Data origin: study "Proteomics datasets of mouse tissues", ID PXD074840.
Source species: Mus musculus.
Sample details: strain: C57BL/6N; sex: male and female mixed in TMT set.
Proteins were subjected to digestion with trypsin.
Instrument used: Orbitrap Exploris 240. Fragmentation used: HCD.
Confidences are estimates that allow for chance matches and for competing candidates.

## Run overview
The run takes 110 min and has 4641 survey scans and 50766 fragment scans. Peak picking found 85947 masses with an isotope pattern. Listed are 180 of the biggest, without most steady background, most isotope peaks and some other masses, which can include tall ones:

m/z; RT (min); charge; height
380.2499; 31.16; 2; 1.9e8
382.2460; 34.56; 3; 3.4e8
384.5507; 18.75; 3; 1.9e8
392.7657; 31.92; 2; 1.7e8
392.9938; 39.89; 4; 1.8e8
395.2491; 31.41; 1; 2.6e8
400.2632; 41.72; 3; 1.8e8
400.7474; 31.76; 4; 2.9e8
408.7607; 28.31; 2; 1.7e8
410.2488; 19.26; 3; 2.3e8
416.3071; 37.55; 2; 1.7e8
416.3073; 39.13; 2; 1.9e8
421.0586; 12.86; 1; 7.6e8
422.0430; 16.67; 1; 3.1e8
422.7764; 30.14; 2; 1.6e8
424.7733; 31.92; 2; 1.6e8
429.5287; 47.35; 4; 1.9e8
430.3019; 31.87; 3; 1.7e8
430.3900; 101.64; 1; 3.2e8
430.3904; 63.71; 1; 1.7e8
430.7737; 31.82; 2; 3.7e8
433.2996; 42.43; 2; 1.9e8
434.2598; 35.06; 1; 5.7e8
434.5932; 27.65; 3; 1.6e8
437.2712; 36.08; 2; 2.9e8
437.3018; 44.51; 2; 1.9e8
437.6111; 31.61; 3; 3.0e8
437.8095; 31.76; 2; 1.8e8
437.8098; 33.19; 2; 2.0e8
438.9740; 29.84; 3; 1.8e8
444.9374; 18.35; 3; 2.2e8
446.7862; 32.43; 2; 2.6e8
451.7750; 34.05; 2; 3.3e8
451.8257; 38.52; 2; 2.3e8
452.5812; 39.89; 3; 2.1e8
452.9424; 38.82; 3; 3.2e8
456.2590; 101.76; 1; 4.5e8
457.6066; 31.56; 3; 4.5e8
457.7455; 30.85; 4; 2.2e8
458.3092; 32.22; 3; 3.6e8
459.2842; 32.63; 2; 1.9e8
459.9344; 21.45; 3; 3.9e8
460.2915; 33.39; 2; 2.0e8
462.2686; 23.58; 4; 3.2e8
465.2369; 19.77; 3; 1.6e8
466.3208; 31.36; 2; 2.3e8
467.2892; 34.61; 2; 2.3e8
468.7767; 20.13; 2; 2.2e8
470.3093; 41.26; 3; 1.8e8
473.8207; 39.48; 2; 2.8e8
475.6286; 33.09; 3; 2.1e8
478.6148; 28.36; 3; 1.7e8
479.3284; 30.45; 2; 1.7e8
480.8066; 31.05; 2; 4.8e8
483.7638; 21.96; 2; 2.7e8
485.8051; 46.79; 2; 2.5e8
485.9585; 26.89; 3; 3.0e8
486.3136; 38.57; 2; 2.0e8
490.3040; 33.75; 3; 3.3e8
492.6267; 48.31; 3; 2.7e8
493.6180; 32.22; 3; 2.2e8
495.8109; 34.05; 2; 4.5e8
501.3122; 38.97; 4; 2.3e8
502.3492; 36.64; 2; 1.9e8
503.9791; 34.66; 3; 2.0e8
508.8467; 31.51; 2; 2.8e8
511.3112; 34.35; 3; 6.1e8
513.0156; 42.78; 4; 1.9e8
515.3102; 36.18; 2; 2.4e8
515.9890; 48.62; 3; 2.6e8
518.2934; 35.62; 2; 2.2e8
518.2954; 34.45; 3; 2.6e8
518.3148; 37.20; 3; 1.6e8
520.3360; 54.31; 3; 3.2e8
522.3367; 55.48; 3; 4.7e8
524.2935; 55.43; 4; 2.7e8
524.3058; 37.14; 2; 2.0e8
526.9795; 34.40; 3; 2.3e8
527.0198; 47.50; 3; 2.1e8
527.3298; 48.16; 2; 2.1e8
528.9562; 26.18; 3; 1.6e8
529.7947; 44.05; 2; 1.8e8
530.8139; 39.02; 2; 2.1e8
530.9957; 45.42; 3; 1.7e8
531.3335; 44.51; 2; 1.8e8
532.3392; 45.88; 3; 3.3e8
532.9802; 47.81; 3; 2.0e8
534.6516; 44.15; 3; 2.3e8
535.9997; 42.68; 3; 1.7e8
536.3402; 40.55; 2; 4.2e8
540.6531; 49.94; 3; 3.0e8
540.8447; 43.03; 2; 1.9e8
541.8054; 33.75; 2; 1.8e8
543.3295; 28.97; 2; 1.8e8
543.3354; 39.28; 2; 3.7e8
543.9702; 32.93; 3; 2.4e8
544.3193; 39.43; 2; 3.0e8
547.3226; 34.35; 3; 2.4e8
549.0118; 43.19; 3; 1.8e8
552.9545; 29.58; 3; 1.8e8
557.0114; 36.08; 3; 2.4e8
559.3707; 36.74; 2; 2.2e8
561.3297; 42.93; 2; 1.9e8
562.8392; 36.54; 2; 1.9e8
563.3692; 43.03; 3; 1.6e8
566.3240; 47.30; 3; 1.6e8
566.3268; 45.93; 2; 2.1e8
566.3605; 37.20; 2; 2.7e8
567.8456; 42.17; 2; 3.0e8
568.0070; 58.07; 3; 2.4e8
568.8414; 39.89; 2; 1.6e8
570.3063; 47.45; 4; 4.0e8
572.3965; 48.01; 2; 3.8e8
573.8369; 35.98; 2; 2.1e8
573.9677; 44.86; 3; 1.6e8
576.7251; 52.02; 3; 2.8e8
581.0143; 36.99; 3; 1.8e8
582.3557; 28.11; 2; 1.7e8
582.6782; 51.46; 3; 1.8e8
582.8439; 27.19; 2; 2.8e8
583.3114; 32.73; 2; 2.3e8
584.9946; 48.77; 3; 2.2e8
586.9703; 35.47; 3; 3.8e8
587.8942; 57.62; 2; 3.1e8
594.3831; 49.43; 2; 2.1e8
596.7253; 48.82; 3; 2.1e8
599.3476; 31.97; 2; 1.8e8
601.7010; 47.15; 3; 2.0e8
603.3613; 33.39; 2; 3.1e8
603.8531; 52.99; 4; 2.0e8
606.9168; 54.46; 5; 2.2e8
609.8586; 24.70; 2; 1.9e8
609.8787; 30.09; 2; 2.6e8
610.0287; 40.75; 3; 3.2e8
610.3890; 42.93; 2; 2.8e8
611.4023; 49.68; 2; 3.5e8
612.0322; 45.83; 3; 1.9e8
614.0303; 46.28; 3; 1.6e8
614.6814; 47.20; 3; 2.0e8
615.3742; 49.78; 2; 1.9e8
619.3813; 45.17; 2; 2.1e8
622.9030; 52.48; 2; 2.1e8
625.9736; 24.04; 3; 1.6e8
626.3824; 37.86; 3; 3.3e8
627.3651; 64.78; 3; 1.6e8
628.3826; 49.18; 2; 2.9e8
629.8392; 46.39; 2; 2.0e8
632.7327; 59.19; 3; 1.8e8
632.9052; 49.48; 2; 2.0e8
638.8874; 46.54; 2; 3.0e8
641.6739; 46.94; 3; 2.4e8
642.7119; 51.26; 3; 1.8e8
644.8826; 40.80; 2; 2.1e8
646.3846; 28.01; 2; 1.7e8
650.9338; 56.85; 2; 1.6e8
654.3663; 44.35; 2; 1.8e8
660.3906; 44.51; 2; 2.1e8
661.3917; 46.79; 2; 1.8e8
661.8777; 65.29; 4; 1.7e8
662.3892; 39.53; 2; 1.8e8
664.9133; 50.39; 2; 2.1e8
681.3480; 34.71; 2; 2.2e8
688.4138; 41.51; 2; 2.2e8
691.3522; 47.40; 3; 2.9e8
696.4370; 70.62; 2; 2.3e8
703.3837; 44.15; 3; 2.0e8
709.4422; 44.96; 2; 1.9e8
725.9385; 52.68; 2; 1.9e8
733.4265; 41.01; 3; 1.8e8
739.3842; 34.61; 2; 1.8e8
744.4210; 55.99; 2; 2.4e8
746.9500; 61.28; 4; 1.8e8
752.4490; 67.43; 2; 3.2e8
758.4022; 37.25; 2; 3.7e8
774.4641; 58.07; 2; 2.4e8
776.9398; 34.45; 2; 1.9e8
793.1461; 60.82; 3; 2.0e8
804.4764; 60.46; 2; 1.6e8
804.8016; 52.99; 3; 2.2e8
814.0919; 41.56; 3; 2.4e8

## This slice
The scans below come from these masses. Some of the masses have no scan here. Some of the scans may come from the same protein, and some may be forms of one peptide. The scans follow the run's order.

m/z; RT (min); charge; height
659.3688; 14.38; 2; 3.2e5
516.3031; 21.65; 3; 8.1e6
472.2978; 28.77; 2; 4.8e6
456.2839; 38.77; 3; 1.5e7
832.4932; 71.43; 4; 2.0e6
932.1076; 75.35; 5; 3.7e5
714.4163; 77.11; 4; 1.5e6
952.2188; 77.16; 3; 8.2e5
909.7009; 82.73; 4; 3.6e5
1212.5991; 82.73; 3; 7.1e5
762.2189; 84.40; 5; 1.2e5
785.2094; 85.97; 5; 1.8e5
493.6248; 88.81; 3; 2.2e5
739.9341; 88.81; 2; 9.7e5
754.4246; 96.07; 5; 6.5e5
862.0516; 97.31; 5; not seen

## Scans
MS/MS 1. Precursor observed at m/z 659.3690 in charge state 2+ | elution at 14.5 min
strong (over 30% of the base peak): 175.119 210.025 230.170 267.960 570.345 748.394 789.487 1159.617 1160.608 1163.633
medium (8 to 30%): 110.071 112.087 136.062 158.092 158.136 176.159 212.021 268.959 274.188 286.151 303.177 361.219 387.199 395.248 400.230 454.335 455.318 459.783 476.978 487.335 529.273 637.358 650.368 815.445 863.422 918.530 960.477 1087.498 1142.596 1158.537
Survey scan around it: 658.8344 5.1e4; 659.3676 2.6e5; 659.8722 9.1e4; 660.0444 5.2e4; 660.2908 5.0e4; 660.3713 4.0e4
Matched peaks: {"175.119": "y1", "303.177": "y2", "748.394": "y7", "863.422": "y8", "960.477": "y9", "455.318": "b2", "570.345": "b3", "815.445": "b6", "158.092": "y1-NH3", "286.151": "y2-NH3", "387.199": "y3-NH3", "650.368": "p-H2O(2+)", "112.087": "Imm-R-NH3", "230.170": "whole tag"}
Sequence: K(tmt)PDGSTVTQR
Estimated probability: 0.70
Alternatives: (tmt)-KPDGSTVTQR 0.20
Protein: Pyridoxal kinase (Pdxk, Q8K183)

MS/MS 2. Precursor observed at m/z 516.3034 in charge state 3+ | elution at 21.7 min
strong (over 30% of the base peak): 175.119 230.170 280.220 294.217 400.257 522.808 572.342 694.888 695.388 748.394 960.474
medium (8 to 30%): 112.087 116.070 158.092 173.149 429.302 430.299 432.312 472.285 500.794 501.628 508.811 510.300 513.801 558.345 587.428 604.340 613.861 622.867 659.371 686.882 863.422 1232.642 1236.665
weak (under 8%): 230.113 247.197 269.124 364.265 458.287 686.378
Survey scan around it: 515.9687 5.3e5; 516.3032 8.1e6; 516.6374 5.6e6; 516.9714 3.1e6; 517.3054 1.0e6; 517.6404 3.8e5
Matched peaks: {"175.119": "y1", "604.340": "y5", "748.394": "y7", "863.422": "y8", "960.474": "y9", "587.428": "b1", "294.217": "b1(2+)", "400.257": "b3(2+)", "472.285": "b5(2+)", "522.808": "b6(2+)", "572.342": "b7(2+)", "622.867": "b8(2+)", "158.092": "y1-NH3", "513.801": "b6-H2O(2+)", "613.861": "b8-H2O(2+)", "510.300": "p-H2O(3+)", "230.113": "TQ internal", "112.087": "Imm-R-NH3", "230.170": "whole tag"}
Sequence: (tmt)-K(tmt)PDGSTVTQR
Estimated probability: 0.99
Protein: Pyridoxal kinase (Pdxk, Q8K183)

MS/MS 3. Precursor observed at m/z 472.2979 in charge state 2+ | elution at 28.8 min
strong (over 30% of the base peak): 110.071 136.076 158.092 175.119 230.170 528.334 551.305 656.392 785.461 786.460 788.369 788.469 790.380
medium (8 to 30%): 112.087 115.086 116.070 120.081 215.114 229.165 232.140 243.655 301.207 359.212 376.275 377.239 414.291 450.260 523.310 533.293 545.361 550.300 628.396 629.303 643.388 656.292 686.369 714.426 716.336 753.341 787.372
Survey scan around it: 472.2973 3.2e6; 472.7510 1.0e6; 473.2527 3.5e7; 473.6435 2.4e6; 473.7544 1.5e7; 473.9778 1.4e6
Matched peaks: {"175.119": "y1", "643.388": "y6", "301.207": "b1", "414.291": "b2", "528.334": "b4", "656.392": "b5", "158.092": "y1-NH3", "628.396": "a5", "112.087": "Imm-R-NH3", "230.170": "whole tag"}
Sequence: (tmt)-ALGGQLR
Estimated probability: 0.95
Protein: Proton-associated sugar transporter A (Slc45a1, Q8BIV7)

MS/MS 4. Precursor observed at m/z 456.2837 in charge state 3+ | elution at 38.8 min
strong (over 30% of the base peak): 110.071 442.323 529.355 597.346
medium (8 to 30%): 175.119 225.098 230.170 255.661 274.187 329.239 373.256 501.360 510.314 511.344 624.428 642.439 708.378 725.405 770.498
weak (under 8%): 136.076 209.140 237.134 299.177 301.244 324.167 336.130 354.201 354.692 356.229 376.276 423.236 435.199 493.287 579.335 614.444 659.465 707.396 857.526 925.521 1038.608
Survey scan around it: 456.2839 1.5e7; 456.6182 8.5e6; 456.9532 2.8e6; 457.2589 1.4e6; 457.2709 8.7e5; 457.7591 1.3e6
Matched peaks: {"175.119": "y1", "274.187": "y2", "373.256": "y3", "510.314": "y4", "255.661": "y4(2+)", "597.346": "y5", "299.177": "y5(2+)", "725.405": "y6", "925.521": "y8", "1038.608": "y9", "329.239": "b1", "442.323": "b2", "529.355": "b3", "642.439": "b4", "770.498": "b5", "857.526": "b6", "356.229": "y3-NH3", "493.287": "y4-NH3", "579.335": "y5-H2O", "707.396": "y6-H2O", "708.378": "y6-NH3", "354.201": "y6-H2O(2+)", "354.692": "y6-NH3(2+)", "511.344": "b3-H2O", "624.428": "b4-H2O", "301.244": "a1", "501.360": "a3", "614.444": "a4", "209.140": "HV-CO internal", "225.098": "SH internal", "237.134": "HV internal", "324.167": "SHV internal", "423.236": "SHVV internal", "110.071": "Imm-H", "230.170": "whole tag"}
Sequence: (tmt)-VLSIQSHVVR
Estimated probability: 0.99
Protein: Pyridoxal kinase (Pdxk, Q8K183)

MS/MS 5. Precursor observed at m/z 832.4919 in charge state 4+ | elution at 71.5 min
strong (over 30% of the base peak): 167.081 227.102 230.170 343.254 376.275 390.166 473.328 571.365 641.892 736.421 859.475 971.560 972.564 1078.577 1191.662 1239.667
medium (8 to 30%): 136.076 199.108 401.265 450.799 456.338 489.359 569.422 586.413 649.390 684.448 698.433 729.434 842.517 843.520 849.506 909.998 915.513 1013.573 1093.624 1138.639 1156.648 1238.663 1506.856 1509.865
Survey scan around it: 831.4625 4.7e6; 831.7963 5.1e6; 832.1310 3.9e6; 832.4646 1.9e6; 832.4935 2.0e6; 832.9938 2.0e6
Matched peaks: {"376.275": "y1", "1506.856": "y11", "859.475": "y13(2+)", "909.998": "y14(2+)", "401.265": "b3(2+)", "450.799": "b4(2+)", "641.892": "b8(2+)", "698.433": "b9(2+)", "1156.648": "y19-H2O(2+)", "684.448": "b2-H2O", "230.170": "whole tag"}
Sequence: (tmt)-DK(tmt)VVPVADIITPNQFEAELLSGRK(tmt)
Estimated probability: 0.90
Protein: Pyridoxal kinase (Pdxk, Q8K183)
Likely co-fragmented peptide: (tmt)-ILIDTGEPSVPEYISC(cam)LK(tmt) (3+), giving b2 456.338, y2 489.359, b3 569.422, y3 649.390, y4 736.421, b6 842.517, y5 849.506, b7 971.560, y8 1238.663

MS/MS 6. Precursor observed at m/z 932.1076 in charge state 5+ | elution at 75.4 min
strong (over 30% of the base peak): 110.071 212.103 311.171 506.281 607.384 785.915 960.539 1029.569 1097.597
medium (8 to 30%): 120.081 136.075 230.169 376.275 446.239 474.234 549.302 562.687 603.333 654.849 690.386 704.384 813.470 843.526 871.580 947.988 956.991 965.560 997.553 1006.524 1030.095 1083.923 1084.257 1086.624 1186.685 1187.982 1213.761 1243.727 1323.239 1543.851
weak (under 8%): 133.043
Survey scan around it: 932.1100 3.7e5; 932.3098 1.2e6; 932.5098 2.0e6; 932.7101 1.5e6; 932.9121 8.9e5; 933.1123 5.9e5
Matched peaks: {"376.275": "y1", "871.580": "y6", "1213.761": "y8", "607.384": "y8(2+)", "843.526": "y10(2+)", "562.687": "y10(3+)", "965.560": "y12(2+)", "1086.624": "y14(2+)", "1186.685": "y16(2+)", "1323.239": "y18(2+)", "1543.851": "y23(2+)", "1029.569": "y23(3+)", "1083.923": "y24(3+)", "506.281": "b2", "603.333": "b3", "813.470": "b5", "960.539": "b6", "1097.597": "b7", "549.302": "b7(2+)", "654.849": "b9(2+)", "704.384": "b10(2+)", "785.915": "b11(2+)", "956.991": "b15(2+)", "1006.524": "b16(2+)", "947.988": "b15-H2O(2+)", "212.103": "PN internal", "311.171": "PNV internal", "474.234": "PNVY internal", "110.071": "Imm-H", "120.081": "Imm-F", "133.043": "Imm-C(cam)", "136.075": "Imm-Y", "230.169": "whole tag", "1084.257": "y24(3+) 13C"}
Sequence: (tmt)-FEPPLFHPNVYPSGTVC(cam)LSILEEDK(tmt)DWRPAITIK(tmt)
Estimated probability: 0.99
Protein: SUMO-conjugating enzyme UBC9 (Ube2i, P63280)

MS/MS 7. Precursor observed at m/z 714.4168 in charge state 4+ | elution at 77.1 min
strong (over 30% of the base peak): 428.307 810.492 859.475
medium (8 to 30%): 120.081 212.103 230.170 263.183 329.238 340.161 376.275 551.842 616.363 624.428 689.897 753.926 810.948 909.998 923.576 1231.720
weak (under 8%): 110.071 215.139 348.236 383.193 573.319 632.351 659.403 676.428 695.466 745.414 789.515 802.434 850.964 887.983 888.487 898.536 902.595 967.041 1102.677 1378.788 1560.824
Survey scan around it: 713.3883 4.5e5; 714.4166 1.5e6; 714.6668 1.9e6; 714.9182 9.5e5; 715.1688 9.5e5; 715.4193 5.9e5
Relative to scan 5, the neutral mass is about 472.30 Da lighter. Shared peaks include scan 5's y1, y13(2+) and y14(2+).
Matched peaks: {"376.275": "y1", "676.428": "y4", "789.515": "y5", "902.595": "y6", "1102.677": "y8", "551.842": "y8(2+)", "1231.720": "y9", "616.363": "y9(2+)", "1378.788": "y10", "689.897": "y10(2+)", "753.926": "y11(2+)", "810.948": "y12(2+)", "859.475": "y13(2+)", "573.319": "y13(3+)", "909.998": "y14(2+)", "329.238": "b1", "428.307": "b2", "624.428": "b4", "695.466": "b5", "810.492": "b6", "923.576": "b7", "659.403": "y4-NH3", "745.414": "y11-NH3(2+)", "802.434": "y12-NH3(2+)", "850.964": "y13-NH3(2+)", "212.103": "PN internal", "215.139": "IT internal", "340.161": "PNQ internal", "383.193": "PVAD internal", "120.081": "Imm-F", "230.170": "whole tag"}
Sequence: (tmt)-VVPVADIITPNQFEAELLSGRK(tmt)
Estimated probability: 0.99
Protein: Pyridoxal kinase (Pdxk, Q8K183)

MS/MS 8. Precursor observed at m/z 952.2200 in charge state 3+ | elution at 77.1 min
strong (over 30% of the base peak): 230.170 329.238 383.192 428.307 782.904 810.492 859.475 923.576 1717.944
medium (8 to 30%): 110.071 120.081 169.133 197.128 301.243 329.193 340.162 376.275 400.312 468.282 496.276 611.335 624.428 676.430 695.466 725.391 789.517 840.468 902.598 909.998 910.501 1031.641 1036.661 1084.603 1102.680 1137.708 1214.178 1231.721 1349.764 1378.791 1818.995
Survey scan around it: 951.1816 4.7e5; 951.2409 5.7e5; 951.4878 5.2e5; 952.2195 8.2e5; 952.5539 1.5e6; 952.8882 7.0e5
The same neutral mass as scan 7, at another charge and at about the same time. Recurring here: that scan's y4, y5, y6, y8, y9, y10, y13(2+) and y14(2+).
Matched peaks: {"376.275": "y1", "676.430": "y4", "789.517": "y5", "902.598": "y6", "1031.641": "y7", "1102.680": "y8", "1231.721": "y9", "1378.791": "y10", "1717.944": "y13", "859.475": "y13(2+)", "1818.995": "y14", "909.998": "y14(2+)", "1214.178": "y20(2+)", "329.238": "b1", "428.307": "b2", "624.428": "b4", "695.466": "b5", "810.492": "b6", "923.576": "b7", "1036.661": "b8", "1137.708": "b9", "301.243": "a1", "400.312": "a2", "169.133": "VP-CO internal", "197.128": "VP internal", "340.162": "PNQ internal", "383.192": "PVAD internal", "496.276": "PVADI internal", "120.081": "Imm-F", "230.170": "whole tag", "910.501": "y14(2+) 13C"}
Sequence: (tmt)-VVPVADIITPNQFEAELLSGRK(tmt)
Estimated probability: 0.99
Protein: Pyridoxal kinase (Pdxk, Q8K183)

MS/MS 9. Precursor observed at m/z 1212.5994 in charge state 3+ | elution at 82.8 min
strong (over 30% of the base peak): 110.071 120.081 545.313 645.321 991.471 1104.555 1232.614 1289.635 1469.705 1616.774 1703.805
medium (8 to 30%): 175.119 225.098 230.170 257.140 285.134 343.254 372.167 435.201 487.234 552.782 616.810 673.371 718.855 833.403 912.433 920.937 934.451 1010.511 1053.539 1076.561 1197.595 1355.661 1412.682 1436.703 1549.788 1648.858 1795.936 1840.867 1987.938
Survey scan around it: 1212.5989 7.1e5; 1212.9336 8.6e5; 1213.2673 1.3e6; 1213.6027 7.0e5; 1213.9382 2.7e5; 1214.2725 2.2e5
Matched peaks: {"175.119": "y1", "435.201": "y3", "1053.539": "y9", "1197.595": "y11", "1355.661": "y13", "1412.682": "y14", "1469.705": "y15", "1616.774": "y16", "1703.805": "y17", "1840.867": "y18", "920.937": "y18(2+)", "1987.938": "y19", "343.254": "b1", "545.313": "b3", "673.371": "b4", "833.403": "b5", "934.451": "b6", "991.471": "b7", "1104.555": "b8", "1232.614": "b9", "1289.635": "b10", "1436.703": "b11", "1549.788": "b12", "1648.858": "b13", "1795.936": "b14", "1010.511": "b16(2+)", "1076.561": "a8", "225.098": "HS internal", "257.140": "FH-CO internal", "285.134": "FH internal", "372.167": "FHS internal", "110.071": "Imm-H", "120.081": "Imm-F", "230.170": "whole tag"}
Sequence: (tmt)-LSDQC(cam)TGLQGFLVFHSFGGGTGSGFTSLLMER
Estimated probability: 0.99
Protein: Tubulin alpha-4A chain (Tuba4a, P68368)

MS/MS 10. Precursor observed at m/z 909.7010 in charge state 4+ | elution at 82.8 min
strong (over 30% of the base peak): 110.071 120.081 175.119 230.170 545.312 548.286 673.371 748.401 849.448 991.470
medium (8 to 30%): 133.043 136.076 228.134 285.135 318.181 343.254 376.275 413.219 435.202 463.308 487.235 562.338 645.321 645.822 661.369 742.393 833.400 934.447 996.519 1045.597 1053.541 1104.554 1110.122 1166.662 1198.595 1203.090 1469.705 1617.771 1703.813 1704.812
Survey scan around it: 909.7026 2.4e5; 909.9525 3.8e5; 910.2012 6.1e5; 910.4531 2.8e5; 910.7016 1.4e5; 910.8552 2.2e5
Same neutral mass as scan 9, in a different charge state and at about the same time. Recurring here: that scan's b6, b7, b8, y1, y3, y9, y15 and y17.
Matched peaks: {"175.119": "y1", "435.202": "y3", "548.286": "y4", "661.369": "y5", "748.401": "y6", "849.448": "y7", "996.519": "y8", "1053.541": "y9", "1469.705": "y15", "1703.813": "y17", "343.254": "b1", "545.312": "b3", "673.371": "b4", "833.400": "b5", "934.447": "b6", "991.470": "b7", "1104.554": "b8", "285.135": "FH internal", "318.181": "GFL internal", "110.071": "Imm-H", "120.081": "Imm-F", "133.043": "Imm-C(cam)", "230.170": "whole tag", "1704.812": "y17 13C"}
Sequence: (tmt)-LSDQC(cam)TGLQGFLVFHSFGGGTGSGFTSLLMER
Estimated probability: 0.99
Protein: Tubulin alpha-4A chain (Tuba4a, P68368)

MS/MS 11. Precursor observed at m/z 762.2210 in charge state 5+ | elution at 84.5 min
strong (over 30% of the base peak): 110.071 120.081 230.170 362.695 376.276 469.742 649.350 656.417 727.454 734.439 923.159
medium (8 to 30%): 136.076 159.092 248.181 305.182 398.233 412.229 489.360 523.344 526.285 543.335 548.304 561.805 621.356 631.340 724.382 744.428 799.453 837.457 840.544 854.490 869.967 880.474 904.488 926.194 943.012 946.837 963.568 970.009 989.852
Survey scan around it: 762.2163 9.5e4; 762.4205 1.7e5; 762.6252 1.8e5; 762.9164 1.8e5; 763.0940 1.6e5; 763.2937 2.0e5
Matched peaks: {"376.276": "y1", "523.344": "y2", "869.967": "y10(2+)", "970.009": "y12(2+)", "837.457": "y15(3+)", "880.474": "y16(3+)", "923.159": "y18(3+)", "946.837": "y19(3+)", "989.852": "y20(3+)", "543.335": "b3", "656.417": "b4", "727.454": "b5", "840.544": "b6", "120.081": "Imm-F", "230.170": "whole tag"}
Sequence: (tmt)-ALELAIEAGAEDVK(tmt)EAEDEEEK(tmt)NLFK(tmt)
Estimated probability: 0.90
Protein: Translational activator of cytochrome c oxidase 1 (Taco1, Q8K0Z7)

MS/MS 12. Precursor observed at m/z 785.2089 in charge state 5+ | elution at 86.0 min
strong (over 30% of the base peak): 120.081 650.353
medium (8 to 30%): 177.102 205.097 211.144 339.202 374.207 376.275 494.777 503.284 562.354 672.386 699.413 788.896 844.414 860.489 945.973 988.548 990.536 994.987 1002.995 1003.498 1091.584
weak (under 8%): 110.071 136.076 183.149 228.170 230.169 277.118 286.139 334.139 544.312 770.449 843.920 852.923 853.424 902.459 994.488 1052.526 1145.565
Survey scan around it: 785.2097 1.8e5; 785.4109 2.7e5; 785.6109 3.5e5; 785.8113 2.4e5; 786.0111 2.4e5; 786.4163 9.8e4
Matched peaks: {"376.275": "y1", "562.354": "y2", "699.413": "y3", "770.449": "y4", "990.536": "y6", "1091.584": "y7", "788.896": "y11(2+)", "852.923": "y12(2+)", "902.459": "y13(2+)", "945.973": "y14(2+)", "1002.995": "y15(2+)", "1052.526": "y16(2+)", "1145.565": "y18(2+)", "503.284": "b3", "650.353": "b4", "860.489": "b6", "988.548": "b7", "843.920": "y12-H2O(2+)", "844.414": "y12-NH3(2+)", "994.488": "y15-NH3(2+)", "177.102": "GF-CO internal", "183.149": "PL-CO internal", "205.097": "GF internal", "211.144": "PL internal", "277.118": "FE internal", "286.139": "VDA internal", "334.139": "GFE internal", "339.202": "PLQ internal", "110.071": "Imm-H", "120.081": "Imm-F", "136.076": "Imm-Y", "230.169": "whole tag", "853.424": "y12(2+) 13C", "994.987": "y15-NH3(2+) 13C", "1003.498": "y15(2+) 13C"}
Sequence: (tmt)-AAMFPLQVLGFEVDAVNSVQFSNHTGYAHWK(tmt)
Estimated probability: 0.99
Protein: Pyridoxal kinase (Pdxk, Q8K183)

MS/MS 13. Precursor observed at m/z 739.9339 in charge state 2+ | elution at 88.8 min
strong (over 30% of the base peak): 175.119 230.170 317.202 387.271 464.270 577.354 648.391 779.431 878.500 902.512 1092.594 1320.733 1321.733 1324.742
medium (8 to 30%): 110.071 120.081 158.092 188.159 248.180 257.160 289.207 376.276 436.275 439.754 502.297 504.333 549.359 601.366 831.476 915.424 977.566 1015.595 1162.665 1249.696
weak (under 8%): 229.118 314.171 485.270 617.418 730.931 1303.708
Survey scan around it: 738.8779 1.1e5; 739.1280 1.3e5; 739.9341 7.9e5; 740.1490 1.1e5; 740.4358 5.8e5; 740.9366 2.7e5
Matched peaks: {"175.119": "y1", "387.271": "y3", "502.297": "y4", "601.366": "y5", "831.476": "y7", "902.512": "y8", "1015.595": "y9", "1162.665": "y10", "317.202": "b1", "464.270": "b2", "577.354": "b3", "648.391": "b4", "779.431": "b5", "878.500": "b6", "977.566": "b7", "1092.594": "b8", "158.092": "y1-NH3", "257.160": "y2-NH3", "485.270": "y4-NH3", "289.207": "a1", "436.275": "a2", "549.359": "a3", "730.931": "p-H2O(2+)", "229.118": "DI internal", "314.171": "VVD internal", "120.081": "Imm-F", "230.170": "whole tag"}
Sequence: (tmt)-SFLAMVVDIVR
Estimated probability: 0.99
Protein: Pyridoxal kinase (Pdxk, Q8K183)

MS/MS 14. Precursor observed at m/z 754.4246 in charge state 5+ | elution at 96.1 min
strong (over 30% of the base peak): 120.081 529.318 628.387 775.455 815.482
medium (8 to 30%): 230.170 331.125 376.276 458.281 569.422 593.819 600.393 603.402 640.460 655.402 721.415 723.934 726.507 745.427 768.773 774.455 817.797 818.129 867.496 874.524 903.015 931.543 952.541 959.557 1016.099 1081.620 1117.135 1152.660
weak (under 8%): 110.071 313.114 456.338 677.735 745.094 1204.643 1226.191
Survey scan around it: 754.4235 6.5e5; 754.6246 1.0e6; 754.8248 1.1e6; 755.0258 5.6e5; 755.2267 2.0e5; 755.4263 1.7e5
Matched peaks: {"376.276": "y1", "603.402": "y3", "815.482": "y5", "952.541": "y6", "655.402": "y7(2+)", "723.934": "y8(2+)", "774.455": "y9(2+)", "867.496": "y10(2+)", "903.015": "y11(2+)", "959.557": "y12(2+)", "1016.099": "y13(2+)", "677.735": "y13(3+)", "1081.620": "y14(2+)", "721.415": "y14(3+)", "1117.135": "y15(2+)", "745.094": "y15(3+)", "1152.660": "y16(2+)", "768.773": "y16(3+)", "1226.191": "y17(2+)", "817.797": "y17(3+)", "458.281": "b2", "529.318": "b3", "628.387": "b4", "775.455": "b5", "874.524": "b6", "931.543": "b7", "1204.643": "b10", "600.393": "a4", "331.125": "GTGD internal", "110.071": "Imm-H", "120.081": "Imm-F", "230.170": "whole tag", "818.129": "y17(3+) 13C"}
Sequence: (tmt)-VEAVFVGTGDLFAAMLLAWTHK(tmt)HPDNLK(tmt)
Estimated probability: 0.99
Protein: Pyridoxal kinase (Pdxk, Q8K183)

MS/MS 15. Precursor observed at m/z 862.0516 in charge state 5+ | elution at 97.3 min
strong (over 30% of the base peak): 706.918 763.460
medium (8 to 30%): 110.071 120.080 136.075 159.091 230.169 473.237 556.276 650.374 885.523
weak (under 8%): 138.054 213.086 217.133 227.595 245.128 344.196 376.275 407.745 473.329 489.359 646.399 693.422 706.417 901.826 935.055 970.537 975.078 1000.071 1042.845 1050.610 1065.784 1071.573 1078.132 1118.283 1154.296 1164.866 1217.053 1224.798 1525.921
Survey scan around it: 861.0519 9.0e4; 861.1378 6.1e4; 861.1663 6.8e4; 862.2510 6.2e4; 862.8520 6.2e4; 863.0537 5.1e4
Matched peaks: none
Sequence: no reliable match

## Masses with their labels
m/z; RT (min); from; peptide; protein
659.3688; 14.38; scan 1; K(tmt)PDGSTVTQR (site uncertain); Pdxk
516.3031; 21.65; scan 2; (tmt)-K(tmt)PDGSTVTQR; Pdxk
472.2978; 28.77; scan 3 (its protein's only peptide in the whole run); (tmt)-ALGGQLR; Slc45a1 (rests on one peptide)
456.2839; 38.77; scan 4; (tmt)-VLSIQSHVVR; Pdxk
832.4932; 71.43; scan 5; (tmt)-DK(tmt)VVPVADIITPNQFEAELLSGRK(tmt); Pdxk
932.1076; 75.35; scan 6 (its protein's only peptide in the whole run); (tmt)-FEPPLFHPNVYPSGTVC(cam)LSILEEDK(tmt)DWRPAITIK(tmt); Ube2i (rests on one peptide)
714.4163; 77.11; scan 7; (tmt)-VVPVADIITPNQFEAELLSGRK(tmt); Pdxk
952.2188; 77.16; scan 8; (tmt)-VVPVADIITPNQFEAELLSGRK(tmt); Pdxk
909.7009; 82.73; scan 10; (tmt)-LSDQC(cam)TGLQGFLVFHSFGGGTGSGFTSLLMER; Tuba4a
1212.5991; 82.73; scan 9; (tmt)-LSDQC(cam)TGLQGFLVFHSFGGGTGSGFTSLLMER; Tuba4a
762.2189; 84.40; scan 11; (tmt)-ALELAIEAGAEDVK(tmt)EAEDEEEK(tmt)NLFK(tmt); Taco1
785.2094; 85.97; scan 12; (tmt)-AAMFPLQVLGFEVDAVNSVQFSNHTGYAHWK(tmt); Pdxk
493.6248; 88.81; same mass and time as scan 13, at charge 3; (tmt)-SFLAMVVDIVR; Pdxk
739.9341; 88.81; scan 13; (tmt)-SFLAMVVDIVR; Pdxk
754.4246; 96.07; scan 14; (tmt)-VEAVFVGTGDLFAAMLLAWTHK(tmt)HPDNLK(tmt); Pdxk
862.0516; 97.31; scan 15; unknown; -

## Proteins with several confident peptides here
- Scans 1, 2, 4, 5, 7, 8, 12, 13 and 14: 7 peptides of Pyridoxal kinase (Pdxk, Q8K183). These scans cover residues 7-16, 23-53, 89-99, 138-161, 209-218 and 226-253 of its 312 residues.